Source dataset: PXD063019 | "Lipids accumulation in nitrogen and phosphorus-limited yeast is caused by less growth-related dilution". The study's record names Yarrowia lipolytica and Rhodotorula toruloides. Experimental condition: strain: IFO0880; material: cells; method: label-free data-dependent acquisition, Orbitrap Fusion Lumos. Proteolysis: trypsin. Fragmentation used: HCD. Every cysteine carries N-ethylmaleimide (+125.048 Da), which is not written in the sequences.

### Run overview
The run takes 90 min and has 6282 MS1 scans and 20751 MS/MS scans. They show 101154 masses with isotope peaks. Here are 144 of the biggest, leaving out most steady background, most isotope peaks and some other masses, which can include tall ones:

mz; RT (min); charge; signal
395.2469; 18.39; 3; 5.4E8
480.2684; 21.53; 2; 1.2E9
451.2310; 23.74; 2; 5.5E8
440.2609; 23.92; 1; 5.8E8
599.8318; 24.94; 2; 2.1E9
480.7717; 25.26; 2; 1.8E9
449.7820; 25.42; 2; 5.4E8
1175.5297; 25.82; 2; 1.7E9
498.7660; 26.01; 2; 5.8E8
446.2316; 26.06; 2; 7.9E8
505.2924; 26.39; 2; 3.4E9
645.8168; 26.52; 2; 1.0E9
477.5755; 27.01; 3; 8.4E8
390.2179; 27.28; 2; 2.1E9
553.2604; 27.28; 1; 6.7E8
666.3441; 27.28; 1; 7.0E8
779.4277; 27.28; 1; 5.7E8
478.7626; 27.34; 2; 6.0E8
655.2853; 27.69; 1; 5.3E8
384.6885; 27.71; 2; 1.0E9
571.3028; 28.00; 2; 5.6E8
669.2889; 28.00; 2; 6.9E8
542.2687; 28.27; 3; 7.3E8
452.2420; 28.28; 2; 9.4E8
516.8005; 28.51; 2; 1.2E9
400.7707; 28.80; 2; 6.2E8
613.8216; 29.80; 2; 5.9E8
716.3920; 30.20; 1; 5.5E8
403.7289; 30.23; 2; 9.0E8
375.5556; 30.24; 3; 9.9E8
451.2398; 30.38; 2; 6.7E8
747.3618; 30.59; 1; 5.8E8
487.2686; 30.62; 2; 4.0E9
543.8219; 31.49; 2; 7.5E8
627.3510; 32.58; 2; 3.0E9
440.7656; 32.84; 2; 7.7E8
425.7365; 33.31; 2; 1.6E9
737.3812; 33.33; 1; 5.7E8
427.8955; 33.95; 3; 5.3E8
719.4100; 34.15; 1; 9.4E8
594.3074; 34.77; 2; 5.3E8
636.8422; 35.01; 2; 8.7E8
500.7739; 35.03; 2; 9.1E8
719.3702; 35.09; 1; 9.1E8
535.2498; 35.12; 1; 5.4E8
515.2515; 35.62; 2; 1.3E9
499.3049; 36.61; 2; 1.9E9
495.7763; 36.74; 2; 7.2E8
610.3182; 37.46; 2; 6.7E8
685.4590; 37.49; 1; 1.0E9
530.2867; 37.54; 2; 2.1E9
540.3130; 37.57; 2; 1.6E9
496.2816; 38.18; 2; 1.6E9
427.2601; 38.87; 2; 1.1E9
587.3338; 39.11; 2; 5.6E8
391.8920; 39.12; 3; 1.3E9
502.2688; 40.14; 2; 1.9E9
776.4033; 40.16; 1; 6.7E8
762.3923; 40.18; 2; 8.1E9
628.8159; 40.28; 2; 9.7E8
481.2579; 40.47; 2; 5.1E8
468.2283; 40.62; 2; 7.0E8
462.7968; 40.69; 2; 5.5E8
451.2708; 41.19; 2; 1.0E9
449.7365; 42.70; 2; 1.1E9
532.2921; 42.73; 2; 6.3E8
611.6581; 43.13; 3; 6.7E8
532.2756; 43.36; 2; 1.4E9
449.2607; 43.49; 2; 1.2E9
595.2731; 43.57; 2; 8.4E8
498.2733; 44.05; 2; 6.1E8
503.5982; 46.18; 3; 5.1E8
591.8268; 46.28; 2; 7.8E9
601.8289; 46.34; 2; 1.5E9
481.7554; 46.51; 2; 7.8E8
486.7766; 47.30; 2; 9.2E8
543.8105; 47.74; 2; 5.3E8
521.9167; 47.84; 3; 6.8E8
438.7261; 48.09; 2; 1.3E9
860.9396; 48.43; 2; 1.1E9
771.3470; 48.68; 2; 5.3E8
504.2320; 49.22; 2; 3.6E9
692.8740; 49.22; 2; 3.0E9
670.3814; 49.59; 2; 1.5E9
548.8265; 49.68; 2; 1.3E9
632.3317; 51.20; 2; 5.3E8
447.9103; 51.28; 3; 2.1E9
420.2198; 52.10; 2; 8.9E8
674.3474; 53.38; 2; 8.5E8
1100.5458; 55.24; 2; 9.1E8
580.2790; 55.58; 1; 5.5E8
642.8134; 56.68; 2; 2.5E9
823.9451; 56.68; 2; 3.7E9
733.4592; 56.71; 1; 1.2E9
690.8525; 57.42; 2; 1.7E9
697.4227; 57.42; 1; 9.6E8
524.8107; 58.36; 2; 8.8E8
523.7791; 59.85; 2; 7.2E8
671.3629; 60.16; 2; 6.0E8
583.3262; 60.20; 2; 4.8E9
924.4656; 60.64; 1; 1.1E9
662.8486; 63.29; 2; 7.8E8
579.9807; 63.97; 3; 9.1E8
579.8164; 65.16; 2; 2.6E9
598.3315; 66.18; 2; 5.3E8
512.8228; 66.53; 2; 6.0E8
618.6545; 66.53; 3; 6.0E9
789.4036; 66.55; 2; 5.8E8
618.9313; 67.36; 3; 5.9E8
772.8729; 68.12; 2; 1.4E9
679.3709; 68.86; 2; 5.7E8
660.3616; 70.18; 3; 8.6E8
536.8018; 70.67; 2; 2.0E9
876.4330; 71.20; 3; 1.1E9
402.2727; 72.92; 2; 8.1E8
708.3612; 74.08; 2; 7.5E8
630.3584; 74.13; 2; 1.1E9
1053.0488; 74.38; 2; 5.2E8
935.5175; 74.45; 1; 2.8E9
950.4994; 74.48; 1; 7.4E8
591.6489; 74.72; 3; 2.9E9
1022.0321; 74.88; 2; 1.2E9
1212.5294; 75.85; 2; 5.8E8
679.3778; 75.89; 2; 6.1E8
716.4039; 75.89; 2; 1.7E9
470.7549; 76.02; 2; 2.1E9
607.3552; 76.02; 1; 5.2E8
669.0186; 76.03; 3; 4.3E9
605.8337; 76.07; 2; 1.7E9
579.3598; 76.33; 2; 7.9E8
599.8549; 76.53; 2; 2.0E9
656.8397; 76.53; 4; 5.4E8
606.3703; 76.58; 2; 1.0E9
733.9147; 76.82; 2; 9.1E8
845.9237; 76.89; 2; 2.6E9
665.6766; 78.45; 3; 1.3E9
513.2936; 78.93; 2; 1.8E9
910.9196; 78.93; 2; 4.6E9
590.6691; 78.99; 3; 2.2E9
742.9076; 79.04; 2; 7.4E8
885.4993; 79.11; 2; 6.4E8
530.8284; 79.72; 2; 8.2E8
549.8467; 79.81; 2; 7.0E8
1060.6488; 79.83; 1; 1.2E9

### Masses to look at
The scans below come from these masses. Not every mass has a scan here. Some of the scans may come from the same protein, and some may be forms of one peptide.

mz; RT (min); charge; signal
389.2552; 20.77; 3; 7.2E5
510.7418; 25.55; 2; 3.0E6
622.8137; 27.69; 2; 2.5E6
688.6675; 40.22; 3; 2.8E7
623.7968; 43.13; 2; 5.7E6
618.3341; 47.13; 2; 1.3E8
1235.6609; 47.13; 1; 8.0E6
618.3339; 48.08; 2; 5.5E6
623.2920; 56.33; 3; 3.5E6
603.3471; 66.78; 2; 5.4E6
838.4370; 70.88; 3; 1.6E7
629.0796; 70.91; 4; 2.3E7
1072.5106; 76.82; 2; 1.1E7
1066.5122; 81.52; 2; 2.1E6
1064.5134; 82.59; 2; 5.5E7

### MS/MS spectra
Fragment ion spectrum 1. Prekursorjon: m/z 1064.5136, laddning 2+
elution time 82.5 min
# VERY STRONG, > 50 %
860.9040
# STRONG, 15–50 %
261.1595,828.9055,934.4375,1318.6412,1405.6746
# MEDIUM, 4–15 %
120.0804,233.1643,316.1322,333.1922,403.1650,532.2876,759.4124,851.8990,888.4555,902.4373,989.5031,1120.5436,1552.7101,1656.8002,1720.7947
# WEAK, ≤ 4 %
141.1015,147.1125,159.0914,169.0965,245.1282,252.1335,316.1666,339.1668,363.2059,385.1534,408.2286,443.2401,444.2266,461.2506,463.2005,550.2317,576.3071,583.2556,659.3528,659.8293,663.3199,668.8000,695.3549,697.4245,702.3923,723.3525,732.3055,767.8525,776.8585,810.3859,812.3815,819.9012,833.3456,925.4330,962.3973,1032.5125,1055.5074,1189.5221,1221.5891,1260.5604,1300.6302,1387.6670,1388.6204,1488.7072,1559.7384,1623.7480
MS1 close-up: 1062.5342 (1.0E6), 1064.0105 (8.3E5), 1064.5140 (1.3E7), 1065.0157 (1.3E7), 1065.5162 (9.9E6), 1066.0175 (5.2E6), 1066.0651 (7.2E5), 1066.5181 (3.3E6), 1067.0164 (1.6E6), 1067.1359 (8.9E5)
Sequence: FLFPAM[+15.9949]SPTMTEGGIAQWK (confidence 99%)
Peak identities:
* 147.1125 = y1
* 333.1922 = y2
* 461.2506 = y3
* 532.2876 = y4
* 702.3923 = y6
* 759.4124 = y7
* 888.4555 = y8
* 989.5031 = y9
* 1120.5436 = y10
* 1221.5891 = y11
* 1318.6412 = y12
* 659.8293 = y12^2+
* 1405.6746 = y13
* 1552.7101 = y14
* 776.8585 = y14^2+
* 1623.7480 = y15
* 812.3815 = y15^2+
* 1720.7947 = y16
* 860.9040 = y16^2+
* 934.4375 = y17^2+
* 261.1595 = b2
* 408.2286 = b3
* 723.3525 = b6
* 810.3859 = b7
* 316.1666 = y2-NH3
* 443.2401 = y3-H2O
* 444.2266 = y3-NH3
* 1300.6302 = y12-H2O
* 1387.6670 = y13-H2O
* 1488.7072 = y14-CH4SO
* 767.8525 = y14-H2O^2+
* 1656.8002 = y16-CH4SO
* 828.9055 = y16-CH4SO^2+
* 851.8990 = y16-H2O^2+
* 902.4373 = y17-CH4SO^2+
* 925.4330 = y17-H2O^2+
* 659.3528 = b6-CH4SO
* 233.1643 = a2
* 695.3549 = a6
* 1032.5125 = p-CH4SO^2+
* 1055.5074 = p-H2O^2+
* 141.1015 = internal PA-CO
* 169.0965 = internal PA
* 245.1282 = internal FP
* 316.1322 = internal PAM[+15.9949]
* 403.1650 = internal PAM[+15.9949]S
* 463.2005 = internal FPAM[+15.9949]
* 120.0804 = immonium F
* 159.0914 = immonium W

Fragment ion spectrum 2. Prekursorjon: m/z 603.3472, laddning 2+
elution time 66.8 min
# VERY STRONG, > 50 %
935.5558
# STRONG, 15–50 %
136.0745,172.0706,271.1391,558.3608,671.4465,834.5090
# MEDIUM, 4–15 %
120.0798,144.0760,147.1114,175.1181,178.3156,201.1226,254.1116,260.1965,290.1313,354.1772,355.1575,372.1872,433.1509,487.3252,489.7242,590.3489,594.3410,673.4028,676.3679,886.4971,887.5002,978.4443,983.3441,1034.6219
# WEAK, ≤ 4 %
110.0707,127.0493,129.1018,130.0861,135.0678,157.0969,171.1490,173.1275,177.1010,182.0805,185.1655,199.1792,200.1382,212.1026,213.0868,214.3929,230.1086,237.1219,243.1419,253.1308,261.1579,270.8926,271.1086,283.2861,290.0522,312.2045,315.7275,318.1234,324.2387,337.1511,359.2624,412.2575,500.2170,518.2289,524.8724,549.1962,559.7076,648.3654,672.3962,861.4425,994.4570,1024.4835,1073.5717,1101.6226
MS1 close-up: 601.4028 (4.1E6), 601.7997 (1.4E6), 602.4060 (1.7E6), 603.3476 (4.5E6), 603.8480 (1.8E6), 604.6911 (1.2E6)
Sequence: NGVTYIAQVLK (confidence 99%)
Peak identities:
* 147.1114 = y1
* 260.1965 = y2
* 359.2624 = y3
* 487.3252 = y4
* 558.3608 = y5
* 671.4465 = y6
* 834.5090 = y7
* 935.5558 = y8
* 1034.6219 = y9
* 172.0706 = b2
* 271.1391 = b3
* 372.1872 = b4
* 129.1018 = y1-H2O
* 130.0861 = y1-NH3
* 253.1308 = b3-H2O
* 254.1116 = b3-NH3
* 354.1772 = b4-H2O
* 355.1575 = b4-NH3
* 518.2289 = b5-NH3
* 144.0760 = a2
* 243.1419 = a3
* 594.3410 = p-H2O^2+
* 157.0969 = internal GV
* 173.1275 = internal VT-CO
* 201.1226 = internal VT
* 412.2575 = internal IAQV
* 136.0745 = immonium Y

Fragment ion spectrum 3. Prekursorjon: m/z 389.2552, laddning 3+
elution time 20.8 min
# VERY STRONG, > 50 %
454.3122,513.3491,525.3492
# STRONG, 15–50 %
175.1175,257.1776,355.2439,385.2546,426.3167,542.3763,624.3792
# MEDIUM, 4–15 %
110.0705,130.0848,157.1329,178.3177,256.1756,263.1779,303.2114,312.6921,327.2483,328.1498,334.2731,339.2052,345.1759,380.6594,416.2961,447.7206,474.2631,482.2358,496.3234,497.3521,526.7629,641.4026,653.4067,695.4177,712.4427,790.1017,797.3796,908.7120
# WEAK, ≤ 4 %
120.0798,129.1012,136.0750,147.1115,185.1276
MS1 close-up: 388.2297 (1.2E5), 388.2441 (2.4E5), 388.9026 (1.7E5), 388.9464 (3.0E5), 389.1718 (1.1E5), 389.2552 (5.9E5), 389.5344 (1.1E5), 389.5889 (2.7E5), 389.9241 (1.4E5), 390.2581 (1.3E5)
Sequence: RVVVAQPIRK (confidence 99%)
Peak identities:
* 147.1115 = y1
* 303.2114 = y2
* 416.2961 = y3
* 513.3491 = y4
* 257.1776 = y4^2+
* 641.4026 = y5
* 712.4427 = y6
* 256.1756 = b2
* 355.2439 = b3
* 454.3122 = b4
* 525.3492 = b5
* 263.1779 = b5^2+
* 653.4067 = b6
* 129.1012 = y1-H2O
* 130.0848 = y1-NH3
* 496.3234 = y4-NH3
* 624.3792 = y5-NH3
* 312.6921 = y5-NH3^2+
* 695.4177 = y6-NH3
* 120.0798 = b2-NH3^2+
* 327.2483 = a3
* 426.3167 = a4
* 497.3521 = a5

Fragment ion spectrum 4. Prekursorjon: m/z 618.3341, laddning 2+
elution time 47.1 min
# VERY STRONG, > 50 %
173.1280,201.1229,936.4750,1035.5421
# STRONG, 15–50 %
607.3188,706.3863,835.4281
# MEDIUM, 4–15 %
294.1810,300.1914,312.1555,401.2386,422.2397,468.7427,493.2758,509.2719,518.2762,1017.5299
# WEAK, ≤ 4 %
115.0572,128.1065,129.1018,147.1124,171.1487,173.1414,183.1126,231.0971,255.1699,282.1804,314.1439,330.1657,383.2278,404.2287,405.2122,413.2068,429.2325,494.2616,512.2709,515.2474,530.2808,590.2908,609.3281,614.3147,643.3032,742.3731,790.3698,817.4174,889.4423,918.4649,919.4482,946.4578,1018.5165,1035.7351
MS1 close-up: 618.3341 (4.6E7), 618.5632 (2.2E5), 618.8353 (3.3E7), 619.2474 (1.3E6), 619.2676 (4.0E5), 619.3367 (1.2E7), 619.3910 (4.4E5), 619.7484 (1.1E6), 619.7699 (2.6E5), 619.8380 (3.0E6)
Sequence: TVVTEVNAQFK (confidence 99%)
Peak identities:
* 147.1124 = y1
* 294.1810 = y2
* 422.2397 = y3
* 493.2758 = y4
* 607.3188 = y5
* 706.3863 = y6
* 835.4281 = y7
* 936.4750 = y8
* 468.7427 = y8^2+
* 1035.5421 = y9
* 518.2762 = y9^2+
* 201.1229 = b2
* 300.1914 = b3
* 401.2386 = b4
* 530.2808 = b5
* 129.1018 = y1-H2O
* 404.2287 = y3-H2O
* 405.2122 = y3-NH3
* 590.2908 = y5-NH3
* 817.4174 = y7-H2O
* 918.4649 = y8-H2O
* 919.4482 = y8-NH3
* 1017.5299 = y9-H2O
* 1018.5165 = y9-NH3
* 509.2719 = y9-H2O^2+
* 183.1126 = b2-H2O
* 282.1804 = b3-H2O
* 383.2278 = b4-H2O
* 512.2709 = b5-H2O
* 173.1280 = a2
* 609.3281 = p-H2O^2+
* 231.0971 = internal TE
* 312.1555 = internal VTE-H2O
* 314.1439 = internal NAQ
* 330.1657 = internal VTE
* 429.2325 = internal VVTE

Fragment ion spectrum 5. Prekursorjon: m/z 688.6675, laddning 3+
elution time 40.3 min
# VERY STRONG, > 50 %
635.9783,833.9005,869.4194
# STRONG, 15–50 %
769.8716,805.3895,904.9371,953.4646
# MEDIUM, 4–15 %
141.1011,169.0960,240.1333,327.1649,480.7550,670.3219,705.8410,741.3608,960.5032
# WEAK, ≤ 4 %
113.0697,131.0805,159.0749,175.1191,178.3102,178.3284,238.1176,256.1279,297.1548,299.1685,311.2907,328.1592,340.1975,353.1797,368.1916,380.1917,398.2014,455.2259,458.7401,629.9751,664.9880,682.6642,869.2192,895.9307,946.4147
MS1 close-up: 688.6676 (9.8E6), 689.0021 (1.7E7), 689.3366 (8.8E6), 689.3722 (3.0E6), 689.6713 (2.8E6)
Sequence: ASPAAGAGAAYTDTPVSNMRR (confidence 99%)
Peak identities:
* 175.1191 = y1
* 960.5032 = y8
* 480.7550 = y8^2+
* 670.3219 = y11^2+
* 705.8410 = y12^2+
* 741.3608 = y13^2+
* 769.8716 = y14^2+
* 805.3895 = y15^2+
* 833.9005 = y16^2+
* 869.4194 = y17^2+
* 904.9371 = y18^2+
* 953.4646 = y19^2+
* 635.9783 = y19^3+
* 664.9880 = y20^3+
* 159.0749 = b2
* 256.1279 = b3
* 327.1649 = b4
* 398.2014 = b5
* 455.2259 = b6
* 895.9307 = y18-H2O^2+
* 238.1176 = b3-H2O
* 380.1917 = b5-H2O
* 131.0805 = a2
* 299.1685 = a4
* 682.6642 = p-H2O^3+
* 141.1011 = internal PA-CO
* 169.0960 = internal PA
* 240.1333 = internal PAA
* 297.1548 = internal PAAG
* 368.1916 = internal PAAGA

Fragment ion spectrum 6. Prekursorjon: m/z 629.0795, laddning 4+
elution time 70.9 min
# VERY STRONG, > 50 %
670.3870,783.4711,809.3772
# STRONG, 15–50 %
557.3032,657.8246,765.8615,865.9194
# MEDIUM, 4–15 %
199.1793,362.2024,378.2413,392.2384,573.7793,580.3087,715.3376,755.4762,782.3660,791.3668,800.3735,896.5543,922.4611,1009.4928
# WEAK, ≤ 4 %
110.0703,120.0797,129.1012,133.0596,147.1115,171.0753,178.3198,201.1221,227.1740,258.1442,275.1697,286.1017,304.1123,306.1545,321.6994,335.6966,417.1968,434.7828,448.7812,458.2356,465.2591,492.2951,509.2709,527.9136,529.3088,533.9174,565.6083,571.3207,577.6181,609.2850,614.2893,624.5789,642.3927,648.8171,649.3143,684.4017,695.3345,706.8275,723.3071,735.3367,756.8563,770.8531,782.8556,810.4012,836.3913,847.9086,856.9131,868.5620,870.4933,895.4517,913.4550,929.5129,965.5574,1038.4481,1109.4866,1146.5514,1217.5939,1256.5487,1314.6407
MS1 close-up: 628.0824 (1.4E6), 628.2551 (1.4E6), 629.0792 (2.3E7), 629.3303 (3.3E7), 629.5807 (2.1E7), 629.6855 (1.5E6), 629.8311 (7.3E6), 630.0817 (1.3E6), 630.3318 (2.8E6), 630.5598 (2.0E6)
Sequence: VRDSVLLISTDPAHNLSDAFSQK (confidence 99%)
Peak identities:
* 147.1115 = y1
* 275.1697 = y2
* 362.2024 = y3
* 509.2709 = y4
* 580.3087 = y5
* 695.3345 = y6
* 782.3660 = y7
* 895.4517 = y8
* 1009.4928 = y9
* 1146.5514 = y10
* 573.7793 = y10^2+
* 1217.5939 = y11
* 1314.6407 = y12
* 657.8246 = y12^2+
* 715.3376 = y13^2+
* 765.8615 = y14^2+
* 809.3772 = y15^2+
* 865.9194 = y16^2+
* 577.6181 = y16^3+
* 922.4611 = y17^2+
* 458.2356 = b4
* 557.3032 = b5
* 670.3870 = b6
* 335.6966 = b6^2+
* 783.4711 = b7
* 392.2384 = b7^2+
* 896.5543 = b8
* 448.7812 = b8^2+
* 492.2951 = b9^2+
* 129.1012 = y1-H2O
* 258.1442 = y2-NH3
* 648.8171 = y12-H2O^2+
* 649.3143 = y12-NH3^2+
* 706.8275 = y13-NH3^2+
* 756.8563 = y14-H2O^2+
* 800.3735 = y15-H2O^2+
* 856.9131 = y16-H2O^2+
* 913.4550 = y17-H2O^2+
* 120.0797 = b2-NH3^2+
* 529.3088 = a5
* 642.3927 = a6
* 755.4762 = a7
* 868.5620 = a8
* 624.5789 = p-H2O^4+
* 199.1793 = internal LL-CO
* 201.1221 = internal IS
* 227.1740 = internal LL
* 286.1017 = internal STD-H2O
* 304.1123 = internal STD
* 306.1545 = internal PAH
* 417.1968 = internal ISTD
* 110.0703 = immonium H

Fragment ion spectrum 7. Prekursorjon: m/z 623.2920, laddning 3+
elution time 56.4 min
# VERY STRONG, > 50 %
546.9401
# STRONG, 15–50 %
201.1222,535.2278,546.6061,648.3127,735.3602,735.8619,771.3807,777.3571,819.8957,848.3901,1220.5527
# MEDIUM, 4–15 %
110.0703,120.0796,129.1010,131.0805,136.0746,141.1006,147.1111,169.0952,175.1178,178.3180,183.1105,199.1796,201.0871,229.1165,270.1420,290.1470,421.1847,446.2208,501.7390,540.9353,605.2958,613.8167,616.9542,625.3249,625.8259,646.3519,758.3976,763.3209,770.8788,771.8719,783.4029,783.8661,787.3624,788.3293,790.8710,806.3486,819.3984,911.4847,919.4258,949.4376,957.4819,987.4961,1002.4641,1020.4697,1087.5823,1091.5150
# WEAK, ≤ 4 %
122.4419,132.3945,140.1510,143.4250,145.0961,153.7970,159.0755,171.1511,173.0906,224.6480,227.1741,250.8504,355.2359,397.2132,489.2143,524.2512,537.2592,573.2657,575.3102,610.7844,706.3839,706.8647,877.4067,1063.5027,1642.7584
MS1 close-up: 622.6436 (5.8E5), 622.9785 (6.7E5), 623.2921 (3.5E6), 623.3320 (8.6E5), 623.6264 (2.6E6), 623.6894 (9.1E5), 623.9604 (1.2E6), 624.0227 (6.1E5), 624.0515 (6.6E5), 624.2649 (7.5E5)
Sequence: SGTPHYYLTAEINMDR (confidence 99%)
Peak identities:
* 175.1178 = y1
* 290.1470 = y2
* 421.1847 = y3
* 535.2278 = y4
* 648.3127 = y5
* 777.3571 = y6
* 848.3901 = y7
* 949.4376 = y8
* 806.3486 = b7
* 919.4258 = b8
* 1020.4697 = b9
* 1091.5150 = b10
* 1220.5527 = b11
* 610.7844 = b11^2+
* 788.3293 = b7-H2O
* 1002.4641 = b9-H2O
* 501.7390 = b9-H2O^2+
* 537.2592 = b10-H2O^2+
* 110.0703 = immonium H
* 136.0746 = immonium Y

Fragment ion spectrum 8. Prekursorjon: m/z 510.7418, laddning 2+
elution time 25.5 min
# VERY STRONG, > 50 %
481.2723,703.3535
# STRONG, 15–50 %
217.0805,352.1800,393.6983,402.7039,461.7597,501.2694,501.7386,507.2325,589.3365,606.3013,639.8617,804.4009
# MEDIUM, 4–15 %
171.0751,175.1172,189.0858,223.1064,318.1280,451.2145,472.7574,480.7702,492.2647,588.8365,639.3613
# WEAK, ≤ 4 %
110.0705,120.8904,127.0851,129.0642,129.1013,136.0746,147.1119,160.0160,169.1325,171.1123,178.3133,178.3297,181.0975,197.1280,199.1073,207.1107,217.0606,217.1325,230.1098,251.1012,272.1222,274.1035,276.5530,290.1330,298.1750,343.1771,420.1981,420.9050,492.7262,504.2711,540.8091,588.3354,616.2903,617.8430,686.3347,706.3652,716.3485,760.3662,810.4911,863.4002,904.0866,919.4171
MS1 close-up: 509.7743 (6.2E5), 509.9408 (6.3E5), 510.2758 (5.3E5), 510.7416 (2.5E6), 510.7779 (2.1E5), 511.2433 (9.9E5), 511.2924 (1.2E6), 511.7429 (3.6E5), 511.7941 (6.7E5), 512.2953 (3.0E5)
Sequence: TDTPVSNMR (confidence 99%)
Peak identities:
* 175.1172 = y1
* 420.1981 = y3
* 507.2325 = y4
* 606.3013 = y5
* 703.3535 = y6
* 352.1800 = y6^2+
* 804.4009 = y7
* 402.7039 = y7^2+
* 217.0805 = b2
* 318.1280 = b3
* 343.1771 = y6-H2O^2+
* 393.6983 = y7-H2O^2+
* 451.2145 = y8-H2O^2+
* 189.0858 = a2
* 290.1330 = a3
* 501.7386 = p-H2O^2+
* 169.1325 = internal PV-CO
* 171.1123 = internal TP-CO
* 181.0975 = internal TP-H2O
* 197.1280 = internal PV
* 199.1073 = internal TP
* 298.1750 = internal TPV

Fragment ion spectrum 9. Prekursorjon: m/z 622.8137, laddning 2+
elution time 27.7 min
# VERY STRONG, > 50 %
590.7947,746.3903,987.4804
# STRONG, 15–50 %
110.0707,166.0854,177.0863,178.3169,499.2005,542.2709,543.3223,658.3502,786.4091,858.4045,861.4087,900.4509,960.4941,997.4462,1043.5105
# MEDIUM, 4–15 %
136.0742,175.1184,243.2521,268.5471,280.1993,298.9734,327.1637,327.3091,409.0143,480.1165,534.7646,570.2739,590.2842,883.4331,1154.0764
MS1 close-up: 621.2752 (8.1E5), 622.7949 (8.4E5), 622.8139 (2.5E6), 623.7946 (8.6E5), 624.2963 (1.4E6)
Sequence: SGLSNQDRPIAS (confidence 99%)
Peak identities:
* 177.0863 = y2
* 543.3223 = y5
* 658.3502 = y6
* 786.4091 = y7
* 900.4509 = y8
* 987.4804 = y9
* 858.4045 = b8
* 542.2709 = y10-NH3^2+
* 327.1637 = b4-H2O

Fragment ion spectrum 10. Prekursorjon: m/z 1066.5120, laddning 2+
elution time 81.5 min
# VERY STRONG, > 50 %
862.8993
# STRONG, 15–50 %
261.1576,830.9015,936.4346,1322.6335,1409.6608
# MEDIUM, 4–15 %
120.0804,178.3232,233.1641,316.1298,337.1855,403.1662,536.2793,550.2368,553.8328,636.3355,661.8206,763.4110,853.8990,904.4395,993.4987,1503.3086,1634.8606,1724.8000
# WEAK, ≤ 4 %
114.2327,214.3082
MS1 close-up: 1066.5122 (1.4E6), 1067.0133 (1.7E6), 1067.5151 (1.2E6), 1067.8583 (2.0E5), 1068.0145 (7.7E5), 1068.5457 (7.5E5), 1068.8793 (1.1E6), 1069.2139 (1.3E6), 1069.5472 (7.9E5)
Sequence: FLFPAM[+15.9949]SPTMTEGGIAQW[+3.9949]K (confidence 40%)
Peak identities:
* 337.1855 = y2
* 536.2793 = y4
* 763.4110 = y7
* 993.4987 = y9
* 1322.6335 = y12
* 661.8206 = y12^2+
* 1409.6608 = y13
* 1724.8000 = y16
* 862.8993 = y16^2+
* 936.4346 = y17^2+
* 261.1576 = b2
* 830.9015 = y16-CH4SO^2+
* 853.8990 = y16-H2O^2+
* 904.4395 = y17-CH4SO^2+
* 233.1641 = a2
* 316.1298 = internal PAM[+15.9949]
* 120.0804 = immonium F

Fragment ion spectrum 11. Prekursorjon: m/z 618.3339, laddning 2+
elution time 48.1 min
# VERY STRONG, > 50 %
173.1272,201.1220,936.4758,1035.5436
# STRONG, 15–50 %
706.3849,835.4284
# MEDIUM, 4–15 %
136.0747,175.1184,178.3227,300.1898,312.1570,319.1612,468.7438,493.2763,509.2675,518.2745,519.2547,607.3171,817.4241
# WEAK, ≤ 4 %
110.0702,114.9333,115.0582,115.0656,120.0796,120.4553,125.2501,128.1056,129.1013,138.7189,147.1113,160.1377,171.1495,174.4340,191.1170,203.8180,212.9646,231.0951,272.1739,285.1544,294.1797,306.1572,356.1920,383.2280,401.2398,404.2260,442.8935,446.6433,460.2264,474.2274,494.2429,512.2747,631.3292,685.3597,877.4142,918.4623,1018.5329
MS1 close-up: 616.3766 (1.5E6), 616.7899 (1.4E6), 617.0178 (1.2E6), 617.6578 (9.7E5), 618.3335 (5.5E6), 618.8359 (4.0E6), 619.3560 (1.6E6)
Same precursor as scan 4. The peaks in common include scan 4's y4, y5, y6, y7, y8, y8^2+, y9 and y9^2+.
Sequence: TVVTEVNAQFK (confidence 99%)
Peak identities:
* 147.1113 = y1
* 294.1797 = y2
* 493.2763 = y4
* 607.3171 = y5
* 706.3849 = y6
* 835.4284 = y7
* 936.4758 = y8
* 468.7438 = y8^2+
* 1035.5436 = y9
* 518.2745 = y9^2+
* 201.1220 = b2
* 300.1898 = b3
* 401.2398 = b4
* 129.1013 = y1-H2O
* 404.2260 = y3-H2O
* 817.4241 = y7-H2O
* 918.4623 = y8-H2O
* 460.2264 = y8-NH3^2+
* 509.2675 = y9-H2O^2+
* 383.2280 = b4-H2O
* 512.2747 = b5-H2O
* 173.1272 = a2
* 231.0951 = internal TE
* 285.1544 = internal VNA
* 120.0796 = immonium F

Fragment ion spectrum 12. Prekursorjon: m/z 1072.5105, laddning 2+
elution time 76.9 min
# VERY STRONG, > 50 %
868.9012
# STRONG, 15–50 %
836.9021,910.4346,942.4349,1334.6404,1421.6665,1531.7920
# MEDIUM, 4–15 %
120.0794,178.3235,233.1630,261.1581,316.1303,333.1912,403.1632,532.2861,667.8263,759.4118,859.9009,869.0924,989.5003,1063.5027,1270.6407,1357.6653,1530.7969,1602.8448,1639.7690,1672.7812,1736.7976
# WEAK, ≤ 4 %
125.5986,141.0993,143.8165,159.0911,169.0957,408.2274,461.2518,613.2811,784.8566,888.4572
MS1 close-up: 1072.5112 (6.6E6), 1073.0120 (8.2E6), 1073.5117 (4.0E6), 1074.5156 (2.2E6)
Relative to scan 1, this peptide measures about 15.99 Da heavier. The peaks in common include scan 1's b2, b3, y2, y3, y4, y7, y8 and y9. Moved by the same mass, divided by the ion's charge: scan 1's y12 to 1334.6404, y12^2+ to 667.8263, y13 to 1421.6665, y14^2+ to 784.8566, y16 to 1736.7976.
Sequence: FLFPAM[+15.9949]SPTM[+15.9949]TEGGIAQWK (confidence 99%)
Peak identities:
* 333.1912 = y2
* 461.2518 = y3
* 532.2861 = y4
* 759.4118 = y7
* 888.4572 = y8
* 989.5003 = y9
* 1334.6404 = y12
* 667.8263 = y12^2+
* 1421.6665 = y13
* 784.8566 = y14^2+
* 1736.7976 = y16
* 868.9012 = y16^2+
* 942.4349 = y17^2+
* 261.1581 = b2
* 408.2274 = b3
* 1270.6407 = y12-CH4SO
* 1357.6653 = y13-CH4SO
* 836.9021 = y16-CH4SO^2+
* 859.9009 = y16-H2O^2+
* 910.4346 = y17-CH4SO^2+
* 233.1630 = a2
* 1063.5027 = p-H2O^2+
* 169.0957 = internal PA
* 316.1303 = internal PAM[+15.9949]
* 403.1632 = internal PAM[+15.9949]S
* 120.0794 = immonium F
* 159.0911 = immonium W

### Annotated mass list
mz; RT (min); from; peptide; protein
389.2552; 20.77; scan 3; RVVVAQPIRK; Phosducin domain-containing protein (A0A0K3C942)
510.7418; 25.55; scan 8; TDTPVSNMR; Acetyltransferase component of pyruvate dehydrogenase complex (A0A061B0V2)
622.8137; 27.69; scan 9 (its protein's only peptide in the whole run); SGLSNQDRPIAS; RHTO0S01e10836g1_1 (A0A061AKZ3) (rests on one peptide)
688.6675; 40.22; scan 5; ASPAAGAGAAYTDTPVSNMRR; Acetyltransferase component of pyruvate dehydrogenase complex (A0A061B0V2)
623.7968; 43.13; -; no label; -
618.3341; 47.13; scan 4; TVVTEVNAQFK; ATPase GET3 (A0A0K3CFQ0)
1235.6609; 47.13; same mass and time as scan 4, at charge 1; TVVTEVNAQFK; ATPase GET3 (A0A0K3CFQ0)
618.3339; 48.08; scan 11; TVVTEVNAQFK; ATPase GET3 (A0A0K3CFQ0)
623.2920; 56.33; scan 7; SGTPHYYLTAEINMDR; Acetyltransferase component of pyruvate dehydrogenase complex (A0A061B0V2)
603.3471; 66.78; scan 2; NGVTYIAQVLK; Phosducin domain-containing protein (A0A0K3C942)
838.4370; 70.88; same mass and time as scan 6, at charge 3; VRDSVLLISTDPAHNLSDAFSQK; ATPase GET3 (A0A0K3CFQ0)
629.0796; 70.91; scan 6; VRDSVLLISTDPAHNLSDAFSQK; ATPase GET3 (A0A0K3CFQ0)
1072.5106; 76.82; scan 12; FLFPAM[+15.9949]SPTM[+15.9949]TEGGIAQWK; Acetyltransferase component of pyruvate dehydrogenase complex (A0A061B0V2)
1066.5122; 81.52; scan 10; FLFPAM[+15.9949]SPTMTEGGIAQW[+3.9949]K (only a guess); Acetyltransferase component of pyruvate dehydrogenase complex (A0A061B0V2), if the peptide is right
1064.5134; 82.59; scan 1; FLFPAM[+15.9949]SPTMTEGGIAQWK; Acetyltransferase component of pyruvate dehydrogenase complex (A0A061B0V2)

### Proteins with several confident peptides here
- Scans 1, 5, 7, 8 and 12: 4 peptides of Acetyltransferase component of pyruvate dehydrogenase complex (RHTO0S_08e01816g, A0A061B0V2). These scans cover residues 127-145, 327-347 and 358-373 of its 578 residues. Scan 10 may belong here too.
- Scans 2 and 3: 2 peptides of Phosducin domain-containing protein (FGENESH: predicted gene_3.556, A0A0K3C942). These scans cover residues 1082-1092 and 1261-1270 of its 1559 residues.
- Scans 4, 6 and 11: 2 peptides of ATPase GET3 (FGENESH: predicted gene_6.118, A0A0K3CFQ0). These scans cover residues 55-77 and 212-222 of its 337 residues.